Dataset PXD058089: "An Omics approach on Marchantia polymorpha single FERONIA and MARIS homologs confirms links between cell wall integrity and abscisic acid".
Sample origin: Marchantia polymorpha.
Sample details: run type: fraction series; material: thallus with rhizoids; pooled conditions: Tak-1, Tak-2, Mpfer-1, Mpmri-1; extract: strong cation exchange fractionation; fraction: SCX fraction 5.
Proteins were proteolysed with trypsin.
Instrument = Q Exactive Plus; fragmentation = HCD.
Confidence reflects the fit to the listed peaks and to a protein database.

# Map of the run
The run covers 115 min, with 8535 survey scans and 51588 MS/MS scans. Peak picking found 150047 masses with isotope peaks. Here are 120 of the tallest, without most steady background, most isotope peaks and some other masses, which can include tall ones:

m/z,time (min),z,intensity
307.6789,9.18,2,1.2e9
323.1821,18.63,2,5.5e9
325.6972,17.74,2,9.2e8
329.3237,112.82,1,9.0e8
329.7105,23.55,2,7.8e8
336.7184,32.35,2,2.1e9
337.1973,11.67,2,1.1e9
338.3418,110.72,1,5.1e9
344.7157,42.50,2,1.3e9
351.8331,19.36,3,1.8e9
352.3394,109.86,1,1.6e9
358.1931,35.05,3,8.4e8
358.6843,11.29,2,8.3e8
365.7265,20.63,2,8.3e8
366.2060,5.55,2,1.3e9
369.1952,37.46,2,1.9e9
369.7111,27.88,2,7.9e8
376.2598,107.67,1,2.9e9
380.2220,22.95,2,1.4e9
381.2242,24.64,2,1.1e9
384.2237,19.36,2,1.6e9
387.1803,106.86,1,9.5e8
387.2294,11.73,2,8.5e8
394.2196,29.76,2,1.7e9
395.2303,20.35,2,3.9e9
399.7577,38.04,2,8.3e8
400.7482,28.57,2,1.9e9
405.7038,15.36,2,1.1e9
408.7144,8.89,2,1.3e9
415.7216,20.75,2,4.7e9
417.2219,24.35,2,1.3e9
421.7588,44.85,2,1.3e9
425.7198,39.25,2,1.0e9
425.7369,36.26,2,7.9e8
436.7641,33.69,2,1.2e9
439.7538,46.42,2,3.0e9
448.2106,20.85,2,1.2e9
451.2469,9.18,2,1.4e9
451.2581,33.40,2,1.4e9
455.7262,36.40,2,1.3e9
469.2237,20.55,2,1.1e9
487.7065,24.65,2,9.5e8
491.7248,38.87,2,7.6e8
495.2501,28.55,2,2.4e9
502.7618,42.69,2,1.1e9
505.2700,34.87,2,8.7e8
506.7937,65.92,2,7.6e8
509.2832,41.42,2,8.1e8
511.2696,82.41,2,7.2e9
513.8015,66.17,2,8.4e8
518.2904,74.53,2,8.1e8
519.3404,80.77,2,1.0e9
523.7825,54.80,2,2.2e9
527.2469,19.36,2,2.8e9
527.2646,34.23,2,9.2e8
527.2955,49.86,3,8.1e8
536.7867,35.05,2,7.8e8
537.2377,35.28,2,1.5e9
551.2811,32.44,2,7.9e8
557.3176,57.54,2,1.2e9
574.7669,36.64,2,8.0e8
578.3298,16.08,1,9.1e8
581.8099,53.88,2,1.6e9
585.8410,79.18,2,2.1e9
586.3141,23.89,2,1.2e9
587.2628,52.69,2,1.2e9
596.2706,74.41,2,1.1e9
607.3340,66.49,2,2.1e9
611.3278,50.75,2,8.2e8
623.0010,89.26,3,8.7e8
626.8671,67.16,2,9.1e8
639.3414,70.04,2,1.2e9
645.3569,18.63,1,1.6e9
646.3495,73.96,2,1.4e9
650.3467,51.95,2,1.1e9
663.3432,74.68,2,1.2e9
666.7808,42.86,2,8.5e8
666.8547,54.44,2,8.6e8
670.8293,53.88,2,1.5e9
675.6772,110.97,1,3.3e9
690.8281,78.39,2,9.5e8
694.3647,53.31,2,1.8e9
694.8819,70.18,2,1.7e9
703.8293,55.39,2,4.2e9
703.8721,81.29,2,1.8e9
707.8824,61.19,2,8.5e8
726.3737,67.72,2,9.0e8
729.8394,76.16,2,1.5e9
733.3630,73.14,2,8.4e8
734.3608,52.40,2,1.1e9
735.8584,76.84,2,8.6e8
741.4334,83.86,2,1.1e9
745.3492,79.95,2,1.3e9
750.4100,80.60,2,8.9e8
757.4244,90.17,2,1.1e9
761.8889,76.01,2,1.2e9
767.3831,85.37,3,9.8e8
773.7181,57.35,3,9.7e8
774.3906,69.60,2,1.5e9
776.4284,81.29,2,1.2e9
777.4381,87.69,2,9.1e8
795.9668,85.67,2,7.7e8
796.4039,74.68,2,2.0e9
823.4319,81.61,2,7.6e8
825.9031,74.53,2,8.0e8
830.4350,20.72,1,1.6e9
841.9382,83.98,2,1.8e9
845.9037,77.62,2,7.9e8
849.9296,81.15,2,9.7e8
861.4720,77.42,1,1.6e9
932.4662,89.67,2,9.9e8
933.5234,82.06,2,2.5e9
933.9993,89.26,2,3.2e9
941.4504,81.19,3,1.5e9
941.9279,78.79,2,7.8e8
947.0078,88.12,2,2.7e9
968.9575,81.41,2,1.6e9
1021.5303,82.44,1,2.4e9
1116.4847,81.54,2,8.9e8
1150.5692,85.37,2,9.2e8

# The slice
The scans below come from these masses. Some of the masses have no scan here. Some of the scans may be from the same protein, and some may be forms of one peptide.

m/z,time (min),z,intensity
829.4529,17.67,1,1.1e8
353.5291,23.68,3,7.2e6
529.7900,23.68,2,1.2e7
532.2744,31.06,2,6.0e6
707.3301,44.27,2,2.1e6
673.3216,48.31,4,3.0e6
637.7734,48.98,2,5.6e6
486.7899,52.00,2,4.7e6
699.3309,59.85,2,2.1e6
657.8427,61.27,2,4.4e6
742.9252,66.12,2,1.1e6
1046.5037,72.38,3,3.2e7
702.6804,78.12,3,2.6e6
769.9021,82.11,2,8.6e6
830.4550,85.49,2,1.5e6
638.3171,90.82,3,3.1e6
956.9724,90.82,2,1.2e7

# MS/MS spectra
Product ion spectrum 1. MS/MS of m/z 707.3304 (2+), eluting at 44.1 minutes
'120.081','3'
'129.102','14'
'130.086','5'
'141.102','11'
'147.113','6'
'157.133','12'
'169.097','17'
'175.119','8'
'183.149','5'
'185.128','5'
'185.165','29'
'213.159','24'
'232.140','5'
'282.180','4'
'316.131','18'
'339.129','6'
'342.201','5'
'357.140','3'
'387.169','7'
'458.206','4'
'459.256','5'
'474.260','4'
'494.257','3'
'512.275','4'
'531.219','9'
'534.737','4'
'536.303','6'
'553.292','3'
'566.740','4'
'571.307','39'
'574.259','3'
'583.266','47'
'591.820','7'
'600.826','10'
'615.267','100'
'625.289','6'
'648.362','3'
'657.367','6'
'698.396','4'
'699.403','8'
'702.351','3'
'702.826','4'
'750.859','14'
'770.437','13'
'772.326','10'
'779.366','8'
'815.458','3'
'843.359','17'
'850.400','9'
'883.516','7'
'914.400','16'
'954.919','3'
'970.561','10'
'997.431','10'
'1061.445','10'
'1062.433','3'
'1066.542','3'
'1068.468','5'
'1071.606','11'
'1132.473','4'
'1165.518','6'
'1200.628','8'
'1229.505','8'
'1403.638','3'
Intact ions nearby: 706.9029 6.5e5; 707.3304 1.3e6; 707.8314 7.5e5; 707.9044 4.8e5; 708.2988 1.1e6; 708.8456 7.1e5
Assigned peaks:
a2 157.133
y1 175.119
b2 185.128
b3 282.180
internal-PAM[+15.9949] 316.131
internal-PAM[+15.9949]A 387.169
internal-PAM[+15.9949]AA 458.206
y9²⁺ 531.219
y10-CH4SO²⁺ 534.737
y10²⁺ 566.740
y11-CH4SO²⁺ 583.266
y11²⁺ 615.267
y5 625.289
y6 772.326
y7-CH4SO 779.366
y7 843.359
y8-CH4SO 850.400
y8 914.400
y9-CH4SO 997.431
y9 1061.445
y10-CH4SO 1068.468
y10 1132.473
y11 1229.505
Match: ALPAM[+15.9949]AAM[+15.9949]ASYER
How sure: 99%
Alternative assignments: none found

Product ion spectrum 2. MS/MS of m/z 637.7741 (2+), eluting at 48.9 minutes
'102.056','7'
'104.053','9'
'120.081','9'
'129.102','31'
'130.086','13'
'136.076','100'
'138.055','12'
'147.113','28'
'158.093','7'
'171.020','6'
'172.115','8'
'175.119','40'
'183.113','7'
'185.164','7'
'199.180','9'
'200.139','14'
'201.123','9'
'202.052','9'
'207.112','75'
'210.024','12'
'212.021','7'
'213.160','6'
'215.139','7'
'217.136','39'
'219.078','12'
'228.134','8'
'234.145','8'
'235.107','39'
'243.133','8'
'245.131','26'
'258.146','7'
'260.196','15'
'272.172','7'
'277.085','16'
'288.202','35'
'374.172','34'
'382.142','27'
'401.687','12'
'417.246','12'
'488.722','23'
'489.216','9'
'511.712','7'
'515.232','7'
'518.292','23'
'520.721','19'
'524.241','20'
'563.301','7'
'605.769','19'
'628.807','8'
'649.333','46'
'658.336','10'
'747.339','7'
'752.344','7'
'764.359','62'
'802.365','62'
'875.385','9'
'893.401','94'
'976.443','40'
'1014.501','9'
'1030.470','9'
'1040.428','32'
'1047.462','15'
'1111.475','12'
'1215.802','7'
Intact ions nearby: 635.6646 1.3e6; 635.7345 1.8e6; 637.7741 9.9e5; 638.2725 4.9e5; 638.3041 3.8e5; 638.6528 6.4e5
Assigned peaks:
imm E 102.056
imm M 104.053
imm Y 136.076
y1-NH3 158.093
y1 175.119
a2 207.112
internal-EL-CO 215.139
internal-AM[+15.9949] 219.078
b2 235.107
internal-EL 243.133
internal-M[+15.9949]E 277.085
y2 288.202
y6-NH3²⁺ 374.172
b3 382.142
y3 417.246
y8-CH4SO²⁺ 488.722
y8-H2O²⁺ 511.712
y4 518.292
y8²⁺ 520.721
precursor-CH4SO²⁺ 605.769
y5 649.333
y6-NH3 747.339
y6 764.359
y7-H2O 875.385
y7 893.401
y8-CH4SO 976.443
y8 1040.428
y9 1111.475
Match: YAM[+15.9949]EDMTELR
How sure: 99%
Alternative assignments: none found

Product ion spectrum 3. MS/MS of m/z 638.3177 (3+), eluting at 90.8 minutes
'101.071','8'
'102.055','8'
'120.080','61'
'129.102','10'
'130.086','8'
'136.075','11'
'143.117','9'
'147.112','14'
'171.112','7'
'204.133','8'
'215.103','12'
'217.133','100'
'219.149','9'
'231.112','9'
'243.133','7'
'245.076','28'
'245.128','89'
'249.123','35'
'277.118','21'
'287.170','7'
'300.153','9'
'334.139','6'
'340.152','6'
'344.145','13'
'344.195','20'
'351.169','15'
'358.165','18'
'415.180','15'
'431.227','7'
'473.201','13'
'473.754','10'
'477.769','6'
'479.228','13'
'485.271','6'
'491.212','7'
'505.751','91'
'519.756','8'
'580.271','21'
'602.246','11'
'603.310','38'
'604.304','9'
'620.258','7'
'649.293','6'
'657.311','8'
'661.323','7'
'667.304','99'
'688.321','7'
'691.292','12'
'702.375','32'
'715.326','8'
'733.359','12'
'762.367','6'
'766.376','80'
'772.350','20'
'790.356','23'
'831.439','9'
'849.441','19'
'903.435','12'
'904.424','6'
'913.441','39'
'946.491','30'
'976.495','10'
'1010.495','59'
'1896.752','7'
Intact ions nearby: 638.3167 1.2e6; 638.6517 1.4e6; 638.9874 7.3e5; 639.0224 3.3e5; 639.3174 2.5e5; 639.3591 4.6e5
Assigned peaks:
imm Q 101.071
a1 102.055
imm F 120.080
y1-H2O 129.102
y1-NH3 130.086
internal-LG-CO 143.117
y1 147.112
internal-LG 171.112
y2 204.133
internal-VD 215.103
internal-PF-CO 217.133
internal-EL 243.133
internal-DE 245.076
internal-PF 245.128
a2 249.123
b2 277.118
y3-CH4SO 287.170
internal-ELG 300.153
y3-NH3 334.139
internal-VDE 344.145
internal-PFV 344.195
y3 351.169
internal-DELG 415.180
internal-PFVS 431.227
b4-H2O 473.201
y9-CH4SO²⁺ 473.754
y4 479.228
b4 491.212
y9²⁺ 505.751
y5 580.271
b5-H2O 602.246
y6-CH4SO 603.310
b5 620.258
y6-H2O 649.293
y6 667.304
y7-CH4SO 702.375
b6-H2O 715.326
a7 762.367
y7 766.376
b7-H2O 772.350
b7 790.356
y8-CH4SO 849.441
b8 903.435
y8 913.441
y9-CH4SO 946.491
y9 1010.495
Match: EFVDELGIPFVSTQM[+15.9949]GK
How sure: 99%
Alternative assignments: none found

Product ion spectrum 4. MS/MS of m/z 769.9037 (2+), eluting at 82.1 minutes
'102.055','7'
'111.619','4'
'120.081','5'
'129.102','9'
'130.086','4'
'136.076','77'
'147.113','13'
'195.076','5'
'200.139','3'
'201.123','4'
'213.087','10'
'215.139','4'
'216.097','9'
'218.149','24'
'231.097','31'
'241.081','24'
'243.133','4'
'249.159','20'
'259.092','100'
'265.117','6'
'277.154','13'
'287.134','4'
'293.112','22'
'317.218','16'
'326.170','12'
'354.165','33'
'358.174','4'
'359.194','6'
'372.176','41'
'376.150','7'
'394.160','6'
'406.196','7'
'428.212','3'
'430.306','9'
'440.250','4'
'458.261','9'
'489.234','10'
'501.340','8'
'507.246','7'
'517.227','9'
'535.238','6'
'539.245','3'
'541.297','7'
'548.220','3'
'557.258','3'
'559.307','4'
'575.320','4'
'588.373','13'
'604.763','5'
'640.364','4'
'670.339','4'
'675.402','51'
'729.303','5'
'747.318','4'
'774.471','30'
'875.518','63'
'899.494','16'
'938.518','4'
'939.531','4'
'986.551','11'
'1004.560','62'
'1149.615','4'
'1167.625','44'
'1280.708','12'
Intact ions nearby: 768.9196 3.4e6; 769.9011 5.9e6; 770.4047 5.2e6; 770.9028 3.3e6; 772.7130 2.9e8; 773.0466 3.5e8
Assigned peaks:
a1 102.055
y1-H2O 129.102
y1-NH3 130.086
imm Y 136.076
y1 147.113
y2-H2O 200.139
y2-NH3 201.123
internal-EL-CO 215.139
y2 218.149
a2 231.097
b2-H2O 241.081
internal-EL 243.133
internal-LY-CO 249.159
b2 259.092
internal-YE-CO 265.117
internal-LY 277.154
internal-YE 293.112
y3 317.218
b3-H2O 354.165
internal-SSAL 359.194
b3 372.176
internal-YET-H2O 376.150
internal-YET 394.160
internal-ELY 406.196
y4 430.306
y5 501.340
a4 507.246
b4-H2O 517.227
b4 535.238
y6 588.373
y7 675.402
b6-H2O 747.318
y8 774.471
y9 875.518
y10-H2O 986.551
y10 1004.560
y11-H2O 1149.615
y11 1167.625
y12 1280.708
Match: EELYETVSSALVAK
How sure: 99%
Alternative assignments: none found

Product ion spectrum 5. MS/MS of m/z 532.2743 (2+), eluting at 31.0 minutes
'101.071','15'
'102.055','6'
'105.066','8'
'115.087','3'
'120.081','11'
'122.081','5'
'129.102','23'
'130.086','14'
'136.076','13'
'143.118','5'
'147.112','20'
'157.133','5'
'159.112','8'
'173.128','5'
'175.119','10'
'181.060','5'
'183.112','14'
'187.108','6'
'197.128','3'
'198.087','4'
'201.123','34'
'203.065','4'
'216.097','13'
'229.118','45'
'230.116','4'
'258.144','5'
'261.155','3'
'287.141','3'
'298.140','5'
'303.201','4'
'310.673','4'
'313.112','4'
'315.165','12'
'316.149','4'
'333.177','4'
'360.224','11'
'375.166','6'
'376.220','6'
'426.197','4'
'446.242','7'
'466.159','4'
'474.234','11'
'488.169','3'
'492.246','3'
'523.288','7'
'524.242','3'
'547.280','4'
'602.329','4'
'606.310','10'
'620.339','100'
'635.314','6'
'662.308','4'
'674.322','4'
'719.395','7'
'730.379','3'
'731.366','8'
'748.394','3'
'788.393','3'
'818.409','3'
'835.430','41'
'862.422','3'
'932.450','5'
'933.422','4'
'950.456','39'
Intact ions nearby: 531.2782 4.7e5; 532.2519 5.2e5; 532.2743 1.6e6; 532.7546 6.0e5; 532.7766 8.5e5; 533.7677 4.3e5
Assigned peaks:
imm Q 101.071
y1-H2O 129.102
y1-NH3 130.086
imm Y 136.076
y1 147.112
internal-SQ-H2O 198.087
a2 201.123
internal-DS 203.065
internal-SQ 216.097
b2 229.118
b3-H2O 298.140
y3 303.201
y6²⁺ 310.673
b3 316.149
y4 360.224
internal-PYGG 375.166
b4-H2O 426.197
internal-PYGGV 474.234
y5 523.288
y6 620.339
y7-NH3 731.366
y7 748.394
y8-NH3 818.409
y8 835.430
y9-H2O 932.450
y9-NH3 933.422
y9 950.456
Match: IDSQPYGGVK
How sure: 99%
Alternative assignments: none found

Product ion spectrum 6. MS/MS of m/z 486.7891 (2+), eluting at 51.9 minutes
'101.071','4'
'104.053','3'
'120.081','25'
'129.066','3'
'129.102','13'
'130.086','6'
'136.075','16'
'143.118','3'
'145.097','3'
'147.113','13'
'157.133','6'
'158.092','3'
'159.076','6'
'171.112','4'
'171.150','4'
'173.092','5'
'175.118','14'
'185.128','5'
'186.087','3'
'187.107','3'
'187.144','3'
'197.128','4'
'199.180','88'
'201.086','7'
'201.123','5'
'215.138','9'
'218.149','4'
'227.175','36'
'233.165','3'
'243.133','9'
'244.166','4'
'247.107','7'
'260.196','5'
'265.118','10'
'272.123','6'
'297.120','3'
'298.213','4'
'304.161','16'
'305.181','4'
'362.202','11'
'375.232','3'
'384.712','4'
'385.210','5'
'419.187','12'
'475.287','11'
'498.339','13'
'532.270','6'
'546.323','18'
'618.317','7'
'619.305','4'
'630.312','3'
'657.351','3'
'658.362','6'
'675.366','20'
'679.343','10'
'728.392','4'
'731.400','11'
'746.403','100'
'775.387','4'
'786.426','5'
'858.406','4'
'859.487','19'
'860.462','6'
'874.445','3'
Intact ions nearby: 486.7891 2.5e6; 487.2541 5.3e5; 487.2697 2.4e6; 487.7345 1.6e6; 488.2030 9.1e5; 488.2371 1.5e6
Assigned peaks:
y1-H2O 129.102
y1-NH3 130.086
internal-LG-CO 143.118
y1 147.113
internal-LA-CO 157.133
internal-SA 159.076
internal-LG 171.112
internal-AE-CO 173.092
internal-LA 185.128
a2 199.180
internal-AE 201.086
y2-NH3 201.123
y2 218.149
b2 227.175
internal-AEA 272.123
b3 298.213
y3 305.181
y4 362.202
internal-LAEA 385.210
y5 475.287
y6 546.323
y7-H2O 657.351
y7 675.366
y8-H2O 728.392
y8 746.403
y9 859.487
Match: LLAEALGSAK
How sure: 99%
Alternative assignments: none found

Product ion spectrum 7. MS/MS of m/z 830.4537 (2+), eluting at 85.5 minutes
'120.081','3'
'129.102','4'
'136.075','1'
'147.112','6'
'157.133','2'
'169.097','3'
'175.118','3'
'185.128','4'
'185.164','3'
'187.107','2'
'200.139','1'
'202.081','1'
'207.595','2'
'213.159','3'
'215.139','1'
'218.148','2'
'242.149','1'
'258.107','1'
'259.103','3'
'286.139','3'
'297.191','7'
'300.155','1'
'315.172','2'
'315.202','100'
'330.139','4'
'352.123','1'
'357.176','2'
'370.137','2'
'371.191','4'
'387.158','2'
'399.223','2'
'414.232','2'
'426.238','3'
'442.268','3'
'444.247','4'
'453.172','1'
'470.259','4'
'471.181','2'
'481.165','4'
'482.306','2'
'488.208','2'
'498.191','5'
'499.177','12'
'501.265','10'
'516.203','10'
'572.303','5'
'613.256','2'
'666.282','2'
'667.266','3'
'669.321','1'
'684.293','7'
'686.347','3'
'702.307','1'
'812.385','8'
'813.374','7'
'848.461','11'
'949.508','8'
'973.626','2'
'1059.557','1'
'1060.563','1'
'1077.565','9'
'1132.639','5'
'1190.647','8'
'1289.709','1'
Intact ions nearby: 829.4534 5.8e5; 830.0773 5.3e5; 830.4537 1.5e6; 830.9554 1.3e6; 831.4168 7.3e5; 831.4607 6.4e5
Assigned peaks:
imm F 120.081
a2 157.133
y1 175.118
b2 185.128
b4 371.191
a5 442.268
b5 470.259
y7 848.461
y8 949.508
y9-H2O 1059.557
y9-H2O+i 1060.563
y9 1077.565
y10 1190.647
y11 1289.709
Match: ALADVLQTPQFSTLR
How sure: 99%
Alternative assignments: none found

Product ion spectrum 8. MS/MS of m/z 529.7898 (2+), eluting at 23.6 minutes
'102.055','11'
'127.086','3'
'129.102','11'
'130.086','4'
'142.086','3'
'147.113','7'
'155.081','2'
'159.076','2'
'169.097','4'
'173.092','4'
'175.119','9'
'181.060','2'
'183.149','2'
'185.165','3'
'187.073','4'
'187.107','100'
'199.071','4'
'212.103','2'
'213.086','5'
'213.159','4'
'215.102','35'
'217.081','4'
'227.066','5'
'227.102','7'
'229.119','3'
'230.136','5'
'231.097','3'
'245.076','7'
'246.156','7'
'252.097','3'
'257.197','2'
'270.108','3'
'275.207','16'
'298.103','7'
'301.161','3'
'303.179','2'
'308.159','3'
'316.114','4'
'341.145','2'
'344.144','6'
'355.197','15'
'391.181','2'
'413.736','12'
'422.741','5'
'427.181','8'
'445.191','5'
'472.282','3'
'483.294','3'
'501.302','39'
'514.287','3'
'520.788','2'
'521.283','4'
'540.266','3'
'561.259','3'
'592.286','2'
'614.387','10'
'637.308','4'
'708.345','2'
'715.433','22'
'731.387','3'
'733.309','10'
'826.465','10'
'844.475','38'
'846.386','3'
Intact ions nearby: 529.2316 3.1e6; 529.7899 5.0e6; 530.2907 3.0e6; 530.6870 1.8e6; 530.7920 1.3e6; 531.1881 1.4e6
Assigned peaks:
imm E 102.055
y1-H2O 129.102
y1-NH3 130.086
y1 147.113
a2 187.107
internal-ET-H2O 213.086
b2 215.102
internal-PE 227.102
internal-VE 229.119
internal-ET 231.097
y2-H2O 257.197
y2 275.207
b3 344.144
internal-PEK 355.197
y7-H2O²⁺ 413.736
y7²⁺ 422.741
b4-H2O 427.181
b4 445.191
y4-H2O 483.294
y4 501.302
precursor-H2O²⁺ 520.788
b5-H2O 540.266
y5 614.387
y6 715.433
y7-H2O 826.465
y7 844.475
Match: DVETLPEKK
How sure: 99%
Alternative assignments: none found

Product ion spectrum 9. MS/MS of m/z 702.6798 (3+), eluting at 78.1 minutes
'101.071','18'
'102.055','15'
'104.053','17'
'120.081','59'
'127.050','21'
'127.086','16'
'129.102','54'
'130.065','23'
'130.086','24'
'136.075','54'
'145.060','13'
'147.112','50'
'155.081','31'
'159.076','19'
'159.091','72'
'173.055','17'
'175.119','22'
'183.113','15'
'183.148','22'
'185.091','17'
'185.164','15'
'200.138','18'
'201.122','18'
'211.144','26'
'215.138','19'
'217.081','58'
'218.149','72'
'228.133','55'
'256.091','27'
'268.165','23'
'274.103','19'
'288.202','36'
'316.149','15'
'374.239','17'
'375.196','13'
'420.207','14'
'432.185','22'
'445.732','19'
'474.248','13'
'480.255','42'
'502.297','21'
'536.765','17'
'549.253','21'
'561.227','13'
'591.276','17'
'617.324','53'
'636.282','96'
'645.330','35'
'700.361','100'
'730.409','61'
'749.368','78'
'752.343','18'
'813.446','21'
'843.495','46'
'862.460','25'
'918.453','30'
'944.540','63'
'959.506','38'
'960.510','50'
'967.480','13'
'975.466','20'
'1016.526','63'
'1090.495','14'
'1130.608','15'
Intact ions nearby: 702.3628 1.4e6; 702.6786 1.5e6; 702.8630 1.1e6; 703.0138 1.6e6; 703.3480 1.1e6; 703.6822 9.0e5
Assigned peaks:
imm E 102.055
imm F 120.081
y1-H2O 129.102
y1-NH3 130.086
a2 145.060
y1 147.112
b2 173.055
y2-H2O 200.138
y2-NH3 201.122
y2 218.149
internal-SDA-H2O 256.091
internal-IGP 268.165
internal-SDA 274.103
y3-NH3 316.149
y4 420.207
y9²⁺ 480.255
y5 549.253
y6 636.282
y18³⁺ 645.330
y7 749.368
y8 862.460
y9 959.506
y18²⁺ 967.480
y10 1016.526
b10 1090.495
Match: GDPSDEKTFIGPLISESDAK
How sure: 99%
Alternative assignments: none found

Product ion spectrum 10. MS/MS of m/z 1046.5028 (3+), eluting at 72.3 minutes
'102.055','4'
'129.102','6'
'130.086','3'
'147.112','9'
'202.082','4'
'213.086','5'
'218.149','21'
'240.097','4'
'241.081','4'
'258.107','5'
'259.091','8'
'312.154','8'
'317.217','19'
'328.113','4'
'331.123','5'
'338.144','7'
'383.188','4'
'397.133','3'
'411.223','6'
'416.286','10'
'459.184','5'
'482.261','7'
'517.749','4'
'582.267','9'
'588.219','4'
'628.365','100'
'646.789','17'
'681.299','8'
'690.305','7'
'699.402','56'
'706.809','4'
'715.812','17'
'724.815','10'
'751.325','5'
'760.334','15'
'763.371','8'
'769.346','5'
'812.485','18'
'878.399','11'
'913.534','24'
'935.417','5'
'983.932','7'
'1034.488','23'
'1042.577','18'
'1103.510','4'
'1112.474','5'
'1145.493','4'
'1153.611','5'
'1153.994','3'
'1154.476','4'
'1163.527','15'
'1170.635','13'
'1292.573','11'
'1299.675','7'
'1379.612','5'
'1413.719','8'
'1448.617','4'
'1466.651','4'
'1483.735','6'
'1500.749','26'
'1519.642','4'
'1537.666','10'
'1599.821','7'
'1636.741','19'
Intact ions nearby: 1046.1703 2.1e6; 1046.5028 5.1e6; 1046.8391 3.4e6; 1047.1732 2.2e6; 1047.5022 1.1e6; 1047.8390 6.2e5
Assigned peaks:
imm E 102.055
y1-H2O 129.102
y1-NH3 130.086
y1 147.112
internal-SN 202.082
internal-PD 213.086
y2 218.149
internal-EQ-H2O 240.097
internal-EE-H2O 241.081
internal-EQ 258.107
internal-EE 259.091
internal-PDV 312.154
y3 317.217
internal-SNE 331.123
b3 338.144
internal-PDVV 411.223
y4 416.286
internal-SNEQ 459.184
internal-PDVVA 482.261
b10²⁺ 517.749
b11²⁺ 582.267
y6 628.365
b12²⁺ 646.789
b13-H2O²⁺ 681.299
b13²⁺ 690.305
y7 699.402
b14-H2O²⁺ 724.815
b15-H2O²⁺ 760.334
b7 763.371
b15²⁺ 769.346
y8 812.485
b8 878.399
y9 913.534
b9 935.417
b19²⁺ 983.932
b10 1034.488
y10 1042.577
b21²⁺ 1112.474
y11-NH3 1153.611
b22-H2O²⁺ 1153.994
b11 1163.527
y11 1170.635
b12 1292.573
y12 1299.675
b13 1379.612
y13 1413.719
b14-H2O 1448.617
y14-NH3 1483.735
y14 1500.749
b15 1537.666
y15 1599.821
b16 1636.741
Match: AEHPQTVDGVEESSAVSNEQETLAPDVVAK selected as M+1
How sure: 99%
Alternative assignments: none found

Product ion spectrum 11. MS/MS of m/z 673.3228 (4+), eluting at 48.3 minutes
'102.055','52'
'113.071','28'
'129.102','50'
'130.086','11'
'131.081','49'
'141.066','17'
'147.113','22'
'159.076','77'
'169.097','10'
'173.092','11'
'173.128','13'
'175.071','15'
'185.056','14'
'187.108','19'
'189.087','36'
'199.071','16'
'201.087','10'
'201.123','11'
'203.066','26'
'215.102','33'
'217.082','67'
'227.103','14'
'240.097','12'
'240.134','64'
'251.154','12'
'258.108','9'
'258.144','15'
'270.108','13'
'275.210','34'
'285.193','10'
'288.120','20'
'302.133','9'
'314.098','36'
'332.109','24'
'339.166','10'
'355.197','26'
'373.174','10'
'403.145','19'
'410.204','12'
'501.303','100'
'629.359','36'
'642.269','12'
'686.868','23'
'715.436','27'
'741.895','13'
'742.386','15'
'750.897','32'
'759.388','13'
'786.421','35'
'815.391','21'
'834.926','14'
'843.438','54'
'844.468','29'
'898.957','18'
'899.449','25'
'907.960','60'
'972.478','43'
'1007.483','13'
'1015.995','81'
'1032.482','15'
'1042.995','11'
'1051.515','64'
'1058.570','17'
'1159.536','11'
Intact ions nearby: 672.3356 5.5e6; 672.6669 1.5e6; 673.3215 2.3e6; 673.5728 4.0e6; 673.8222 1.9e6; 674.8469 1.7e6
Compared with scan 8, this peptide measures about 1631.70 Da heavier. Recurring here: that scan's y1, y2, y4, y6 and y7.
Assigned peaks:
imm E 102.055
y1-H2O 129.102
y1-NH3 130.086
a2 131.081
b2-H2O 141.066
y1 147.113
b2 159.076
internal-EA-CO 173.092
internal-TV-CO 173.128
internal-DS-CO 175.071
internal-DS-H2O 185.056
internal-VD-CO 187.108
internal-SE-CO 189.087
internal-SE-H2O 199.071
internal-EA 201.087
internal-TV 201.123
internal-DS 203.066
internal-VD 215.102
internal-SE 217.082
internal-PE 227.103
b3-H2O 240.134
y4²⁺ 251.154
b3 258.144
internal-SEA-H2O 270.108
y2 275.210
internal-SEA 288.120
internal-VDS 302.133
internal-DSE-H2O 314.098
internal-DSE 332.109
internal-PEK 355.197
b4 373.174
internal-DSEA 403.145
y4 501.303
y11²⁺ 629.359
b7-H2O 642.269
y12²⁺ 686.868
y6 715.436
y13-H2O²⁺ 741.895
y13-NH3²⁺ 742.386
y13²⁺ 750.897
y14²⁺ 786.421
y15-NH3²⁺ 834.926
y15²⁺ 843.438
y7 844.468
y16-H2O²⁺ 898.957
y16-NH3²⁺ 899.449
y16²⁺ 907.960
y17²⁺ 972.478
y18-NH3²⁺ 1007.483
y18²⁺ 1015.995
y19-NH3²⁺ 1042.995
y19²⁺ 1051.515
y9 1058.570
Match: GTVDSEASEENAQDAKDVETLPEKK
How sure: 99%
Alternative assignments: none found

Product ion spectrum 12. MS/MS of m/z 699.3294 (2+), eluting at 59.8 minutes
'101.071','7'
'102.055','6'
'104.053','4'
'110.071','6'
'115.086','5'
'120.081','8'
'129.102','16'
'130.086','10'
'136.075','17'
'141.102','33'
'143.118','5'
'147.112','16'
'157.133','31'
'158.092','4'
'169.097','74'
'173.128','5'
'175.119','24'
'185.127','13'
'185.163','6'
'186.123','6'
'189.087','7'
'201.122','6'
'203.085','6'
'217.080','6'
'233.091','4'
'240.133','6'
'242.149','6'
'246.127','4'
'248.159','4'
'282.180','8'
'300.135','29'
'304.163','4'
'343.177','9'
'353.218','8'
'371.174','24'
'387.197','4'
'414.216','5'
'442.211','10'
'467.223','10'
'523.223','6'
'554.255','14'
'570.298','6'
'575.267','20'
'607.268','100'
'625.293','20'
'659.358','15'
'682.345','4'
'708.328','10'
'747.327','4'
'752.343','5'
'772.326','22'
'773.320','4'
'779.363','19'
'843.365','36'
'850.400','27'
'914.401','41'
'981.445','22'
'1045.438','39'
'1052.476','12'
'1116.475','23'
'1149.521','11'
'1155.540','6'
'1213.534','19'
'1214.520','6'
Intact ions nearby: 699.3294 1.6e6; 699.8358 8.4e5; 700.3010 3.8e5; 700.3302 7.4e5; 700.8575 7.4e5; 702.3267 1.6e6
Compared with scan 1, the neutral mass is about 16.00 Da lighter. Recurring here: that scan's b2, b3, y1, y5, y6, y7 and y8. Shifted by that mass, divided by the ion's charge: scan 1's y9 to 1045.438, y9²⁺ to 523.223, y10 to 1116.475, y11²⁺ to 607.268.
Assigned peaks:
imm E 102.055
imm M 104.053
imm Y 136.075
internal-PA-CO 141.102
a2 157.133
y1-NH3 158.092
internal-PA 169.097
y1 175.119
b2 185.127
internal-AM 203.085
b3 282.180
internal-PAM 300.135
y2 304.163
b4 353.218
internal-PAMA 371.174
internal-PAMAA 442.211
y3 467.223
y9²⁺ 523.223
y4 554.255
y11-CH4SO²⁺ 575.267
y11²⁺ 607.268
y5 625.293
y6-CH4SO 708.328
y6 772.326
y7-CH4SO 779.363
y7 843.365
y8-CH4SO 850.400
y8 914.401
y9-CH4SO 981.445
y9 1045.438
y10-CH4SO 1052.476
y10 1116.475
y11 1213.534
Match: ALPAMAAM[+15.9949]ASYER
How sure: 99%
Alternative assignments: none found

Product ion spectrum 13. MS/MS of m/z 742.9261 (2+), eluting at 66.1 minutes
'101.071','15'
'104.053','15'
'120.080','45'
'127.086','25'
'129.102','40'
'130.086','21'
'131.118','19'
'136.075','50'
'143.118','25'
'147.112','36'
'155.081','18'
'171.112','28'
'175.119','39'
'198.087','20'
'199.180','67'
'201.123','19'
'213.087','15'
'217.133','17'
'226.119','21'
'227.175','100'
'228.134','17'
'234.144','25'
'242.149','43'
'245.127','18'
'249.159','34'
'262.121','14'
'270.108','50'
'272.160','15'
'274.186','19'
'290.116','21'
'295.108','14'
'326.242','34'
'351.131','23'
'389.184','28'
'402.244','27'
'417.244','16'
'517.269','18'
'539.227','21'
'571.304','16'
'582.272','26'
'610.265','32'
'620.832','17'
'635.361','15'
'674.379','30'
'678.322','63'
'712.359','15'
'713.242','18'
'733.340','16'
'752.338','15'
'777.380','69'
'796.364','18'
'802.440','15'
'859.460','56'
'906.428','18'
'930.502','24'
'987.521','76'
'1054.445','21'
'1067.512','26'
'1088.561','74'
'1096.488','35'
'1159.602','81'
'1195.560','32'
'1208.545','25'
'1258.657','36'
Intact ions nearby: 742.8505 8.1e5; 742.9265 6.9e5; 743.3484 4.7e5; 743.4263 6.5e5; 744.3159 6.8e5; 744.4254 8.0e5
Assigned peaks:
imm Q 101.071
y1 175.119
a2 199.180
b2 227.175
internal-VAT 272.160
b3 326.242
y3 417.244
y12-H2O²⁺ 571.304
y13-H2O²⁺ 620.832
y6 674.379
y7 802.440
y8 859.460
y9 930.502
y10 987.521
y11 1088.561
y12 1159.602
y13 1258.657
Match: LIVATGAGQSAVLER
How sure: 99%
Alternative assignments: none found

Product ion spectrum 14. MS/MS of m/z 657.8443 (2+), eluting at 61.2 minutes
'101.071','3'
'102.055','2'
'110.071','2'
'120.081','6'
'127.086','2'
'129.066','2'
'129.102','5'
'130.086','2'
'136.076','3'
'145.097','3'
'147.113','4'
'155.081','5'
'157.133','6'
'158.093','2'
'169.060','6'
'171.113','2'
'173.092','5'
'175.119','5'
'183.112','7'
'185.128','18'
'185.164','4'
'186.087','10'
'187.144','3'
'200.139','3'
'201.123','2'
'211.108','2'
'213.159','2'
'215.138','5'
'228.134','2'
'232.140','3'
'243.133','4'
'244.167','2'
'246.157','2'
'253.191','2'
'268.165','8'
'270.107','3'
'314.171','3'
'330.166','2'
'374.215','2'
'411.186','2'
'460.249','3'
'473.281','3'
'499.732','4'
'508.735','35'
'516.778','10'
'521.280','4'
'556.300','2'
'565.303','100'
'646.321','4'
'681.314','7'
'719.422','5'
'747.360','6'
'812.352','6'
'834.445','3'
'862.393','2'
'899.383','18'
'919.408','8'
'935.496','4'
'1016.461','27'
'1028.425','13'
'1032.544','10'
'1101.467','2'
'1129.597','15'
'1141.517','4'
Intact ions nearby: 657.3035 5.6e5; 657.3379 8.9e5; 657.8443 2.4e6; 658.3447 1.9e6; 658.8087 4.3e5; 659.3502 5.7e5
Assigned peaks:
imm Q 101.071
imm F 120.081
a2 158.093
b2-NH3 169.060
y1 175.119
internal-VI-CO 185.164
b2 186.087
internal-VI 213.159
y2 232.140
internal-PPTD 411.186
y4 473.281
y9²⁺ 516.778
y10-H2O²⁺ 556.300
y10²⁺ 565.303
y6 719.422
y7 834.445
y8 935.496
y9 1032.544
y10 1129.597
Match: GQPPTDFVIQGR
How sure: 99%
Alternative assignments: none found

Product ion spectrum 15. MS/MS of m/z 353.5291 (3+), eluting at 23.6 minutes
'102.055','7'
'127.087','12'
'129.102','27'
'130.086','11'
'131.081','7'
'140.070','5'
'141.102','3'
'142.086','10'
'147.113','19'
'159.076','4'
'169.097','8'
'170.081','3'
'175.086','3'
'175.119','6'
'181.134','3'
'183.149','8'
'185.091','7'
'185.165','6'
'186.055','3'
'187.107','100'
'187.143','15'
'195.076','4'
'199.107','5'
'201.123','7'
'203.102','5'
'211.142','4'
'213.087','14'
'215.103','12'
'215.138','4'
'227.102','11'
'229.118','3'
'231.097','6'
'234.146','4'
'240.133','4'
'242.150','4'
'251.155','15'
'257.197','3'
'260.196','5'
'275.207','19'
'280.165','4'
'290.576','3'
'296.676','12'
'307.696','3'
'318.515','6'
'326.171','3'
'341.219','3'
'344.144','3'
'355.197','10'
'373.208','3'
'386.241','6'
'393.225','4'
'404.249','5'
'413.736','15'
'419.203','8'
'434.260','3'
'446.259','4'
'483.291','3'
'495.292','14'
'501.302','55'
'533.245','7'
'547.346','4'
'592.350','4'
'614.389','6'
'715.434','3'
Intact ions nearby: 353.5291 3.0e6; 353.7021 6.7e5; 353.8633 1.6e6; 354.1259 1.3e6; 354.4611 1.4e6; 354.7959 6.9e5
Same neutral mass as scan 8, at another charge and at about the same time. Recurring here: that scan's b2, b3, y1, y2, y4, y5 and y6.
Assigned peaks:
imm E 102.055
y1-H2O 129.102
y1-NH3 130.086
y1 147.113
internal-LP-CO 183.149
a2 187.107
internal-TL-CO 187.143
internal-PE-CO 199.107
internal-VE-CO 201.123
internal-ET-CO 203.102
internal-LP 211.142
internal-ET-H2O 213.087
b2 215.103
internal-TL 215.138
internal-PE 227.102
internal-VE 229.118
internal-ET 231.097
y4-H2O²⁺ 242.150
y4²⁺ 251.155
y2-H2O 257.197
y2 275.207
y5²⁺ 307.696
b3 344.144
internal-PEK 355.197
y3-H2O 386.241
y3 404.249
y7-H2O²⁺ 413.736
y4-H2O 483.291
y4 501.302
y5 614.389
y6 715.434
Match: DVETLPEKK
How sure: 99%
Alternative assignments: none found

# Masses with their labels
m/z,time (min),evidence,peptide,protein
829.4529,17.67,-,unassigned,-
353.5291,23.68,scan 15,DVETLPEKK,Uncharacterized protein (A0A176W7D0)
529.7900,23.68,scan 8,DVETLPEKK,Uncharacterized protein (A0A176W7D0)
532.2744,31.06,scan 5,IDSQPYGGVK,NADP-dependent glyceraldehyde-3-phosphate dehydrogenase (A0AAF6AUQ1)
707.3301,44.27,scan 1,ALPAM[+15.9949]AAM[+15.9949]ASYER,NADP-dependent glyceraldehyde-3-phosphate dehydrogenase (A0AAF6AUQ1)
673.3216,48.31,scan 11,GTVDSEASEENAQDAKDVETLPEKK,Uncharacterized protein (A0A176W7D0)
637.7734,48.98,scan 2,YAM[+15.9949]EDMTELR,NADP-dependent glyceraldehyde-3-phosphate dehydrogenase (A0AAF6AUQ1)
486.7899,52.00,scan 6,LLAEALGSAK,Uncharacterized protein (A0A176W7D0)
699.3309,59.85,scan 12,ALPAMAAM[+15.9949]ASYER,NADP-dependent glyceraldehyde-3-phosphate dehydrogenase (A0AAF6AUQ1)
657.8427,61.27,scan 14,GQPPTDFVIQGR,"L-2-hydroxyglutarate dehydrogenase, mitochondrial (A0AAF6B8S5)"
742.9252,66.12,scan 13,LIVATGAGQSAVLER,"L-2-hydroxyglutarate dehydrogenase, mitochondrial (A0AAF6B8S5)"
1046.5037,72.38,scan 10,AEHPQTVDGVEESSAVSNEQETLAPDVVAK selected as M+1,NADP-dependent glyceraldehyde-3-phosphate dehydrogenase (A0AAF6AUQ1)
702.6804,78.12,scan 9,GDPSDEKTFIGPLISESDAK,NADP-dependent glyceraldehyde-3-phosphate dehydrogenase (A0AAF6AUQ1)
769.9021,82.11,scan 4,EELYETVSSALVAK,NADP-dependent glyceraldehyde-3-phosphate dehydrogenase (A0AAF6AUQ1)
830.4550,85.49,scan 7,ALADVLQTPQFSTLR,Uncharacterized protein (A0A176W7D0)
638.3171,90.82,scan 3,EFVDELGIPFVSTQM[+15.9949]GK,NADP-dependent glyceraldehyde-3-phosphate dehydrogenase (A0AAF6AUQ1)
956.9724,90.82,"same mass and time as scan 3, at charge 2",EFVDELGIPFVSTQM[+15.9949]GK,NADP-dependent glyceraldehyde-3-phosphate dehydrogenase (A0AAF6AUQ1)

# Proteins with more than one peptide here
- Scans 1, 2, 3, 4, 5, 9, 10 and 12: 7 peptides of NADP-dependent glyceraldehyde-3-phosphate dehydrogenase (Mp_1g26970, A0AAF6AUQ1). These scans cover residues 220-236, 596-625, 690-702, 931-944, 951-970, 1077-1086 and 1097-1106 of its 1117 residues.
- Scans 6, 7, 8, 11 and 15: 4 peptides of Uncharacterized protein (AXG93_2351s1140, A0A176W7D0). These scans cover residues 238-247, 359-373 and 509-533 of its 560 residues.
- Scans 13 and 14: 2 peptides of L-2-hydroxyglutarate dehydrogenase, mitochondrial (Mp_4g11370, A0AAF6B8S5). These scans cover residues 325-339 and 577-588 of its 627 residues.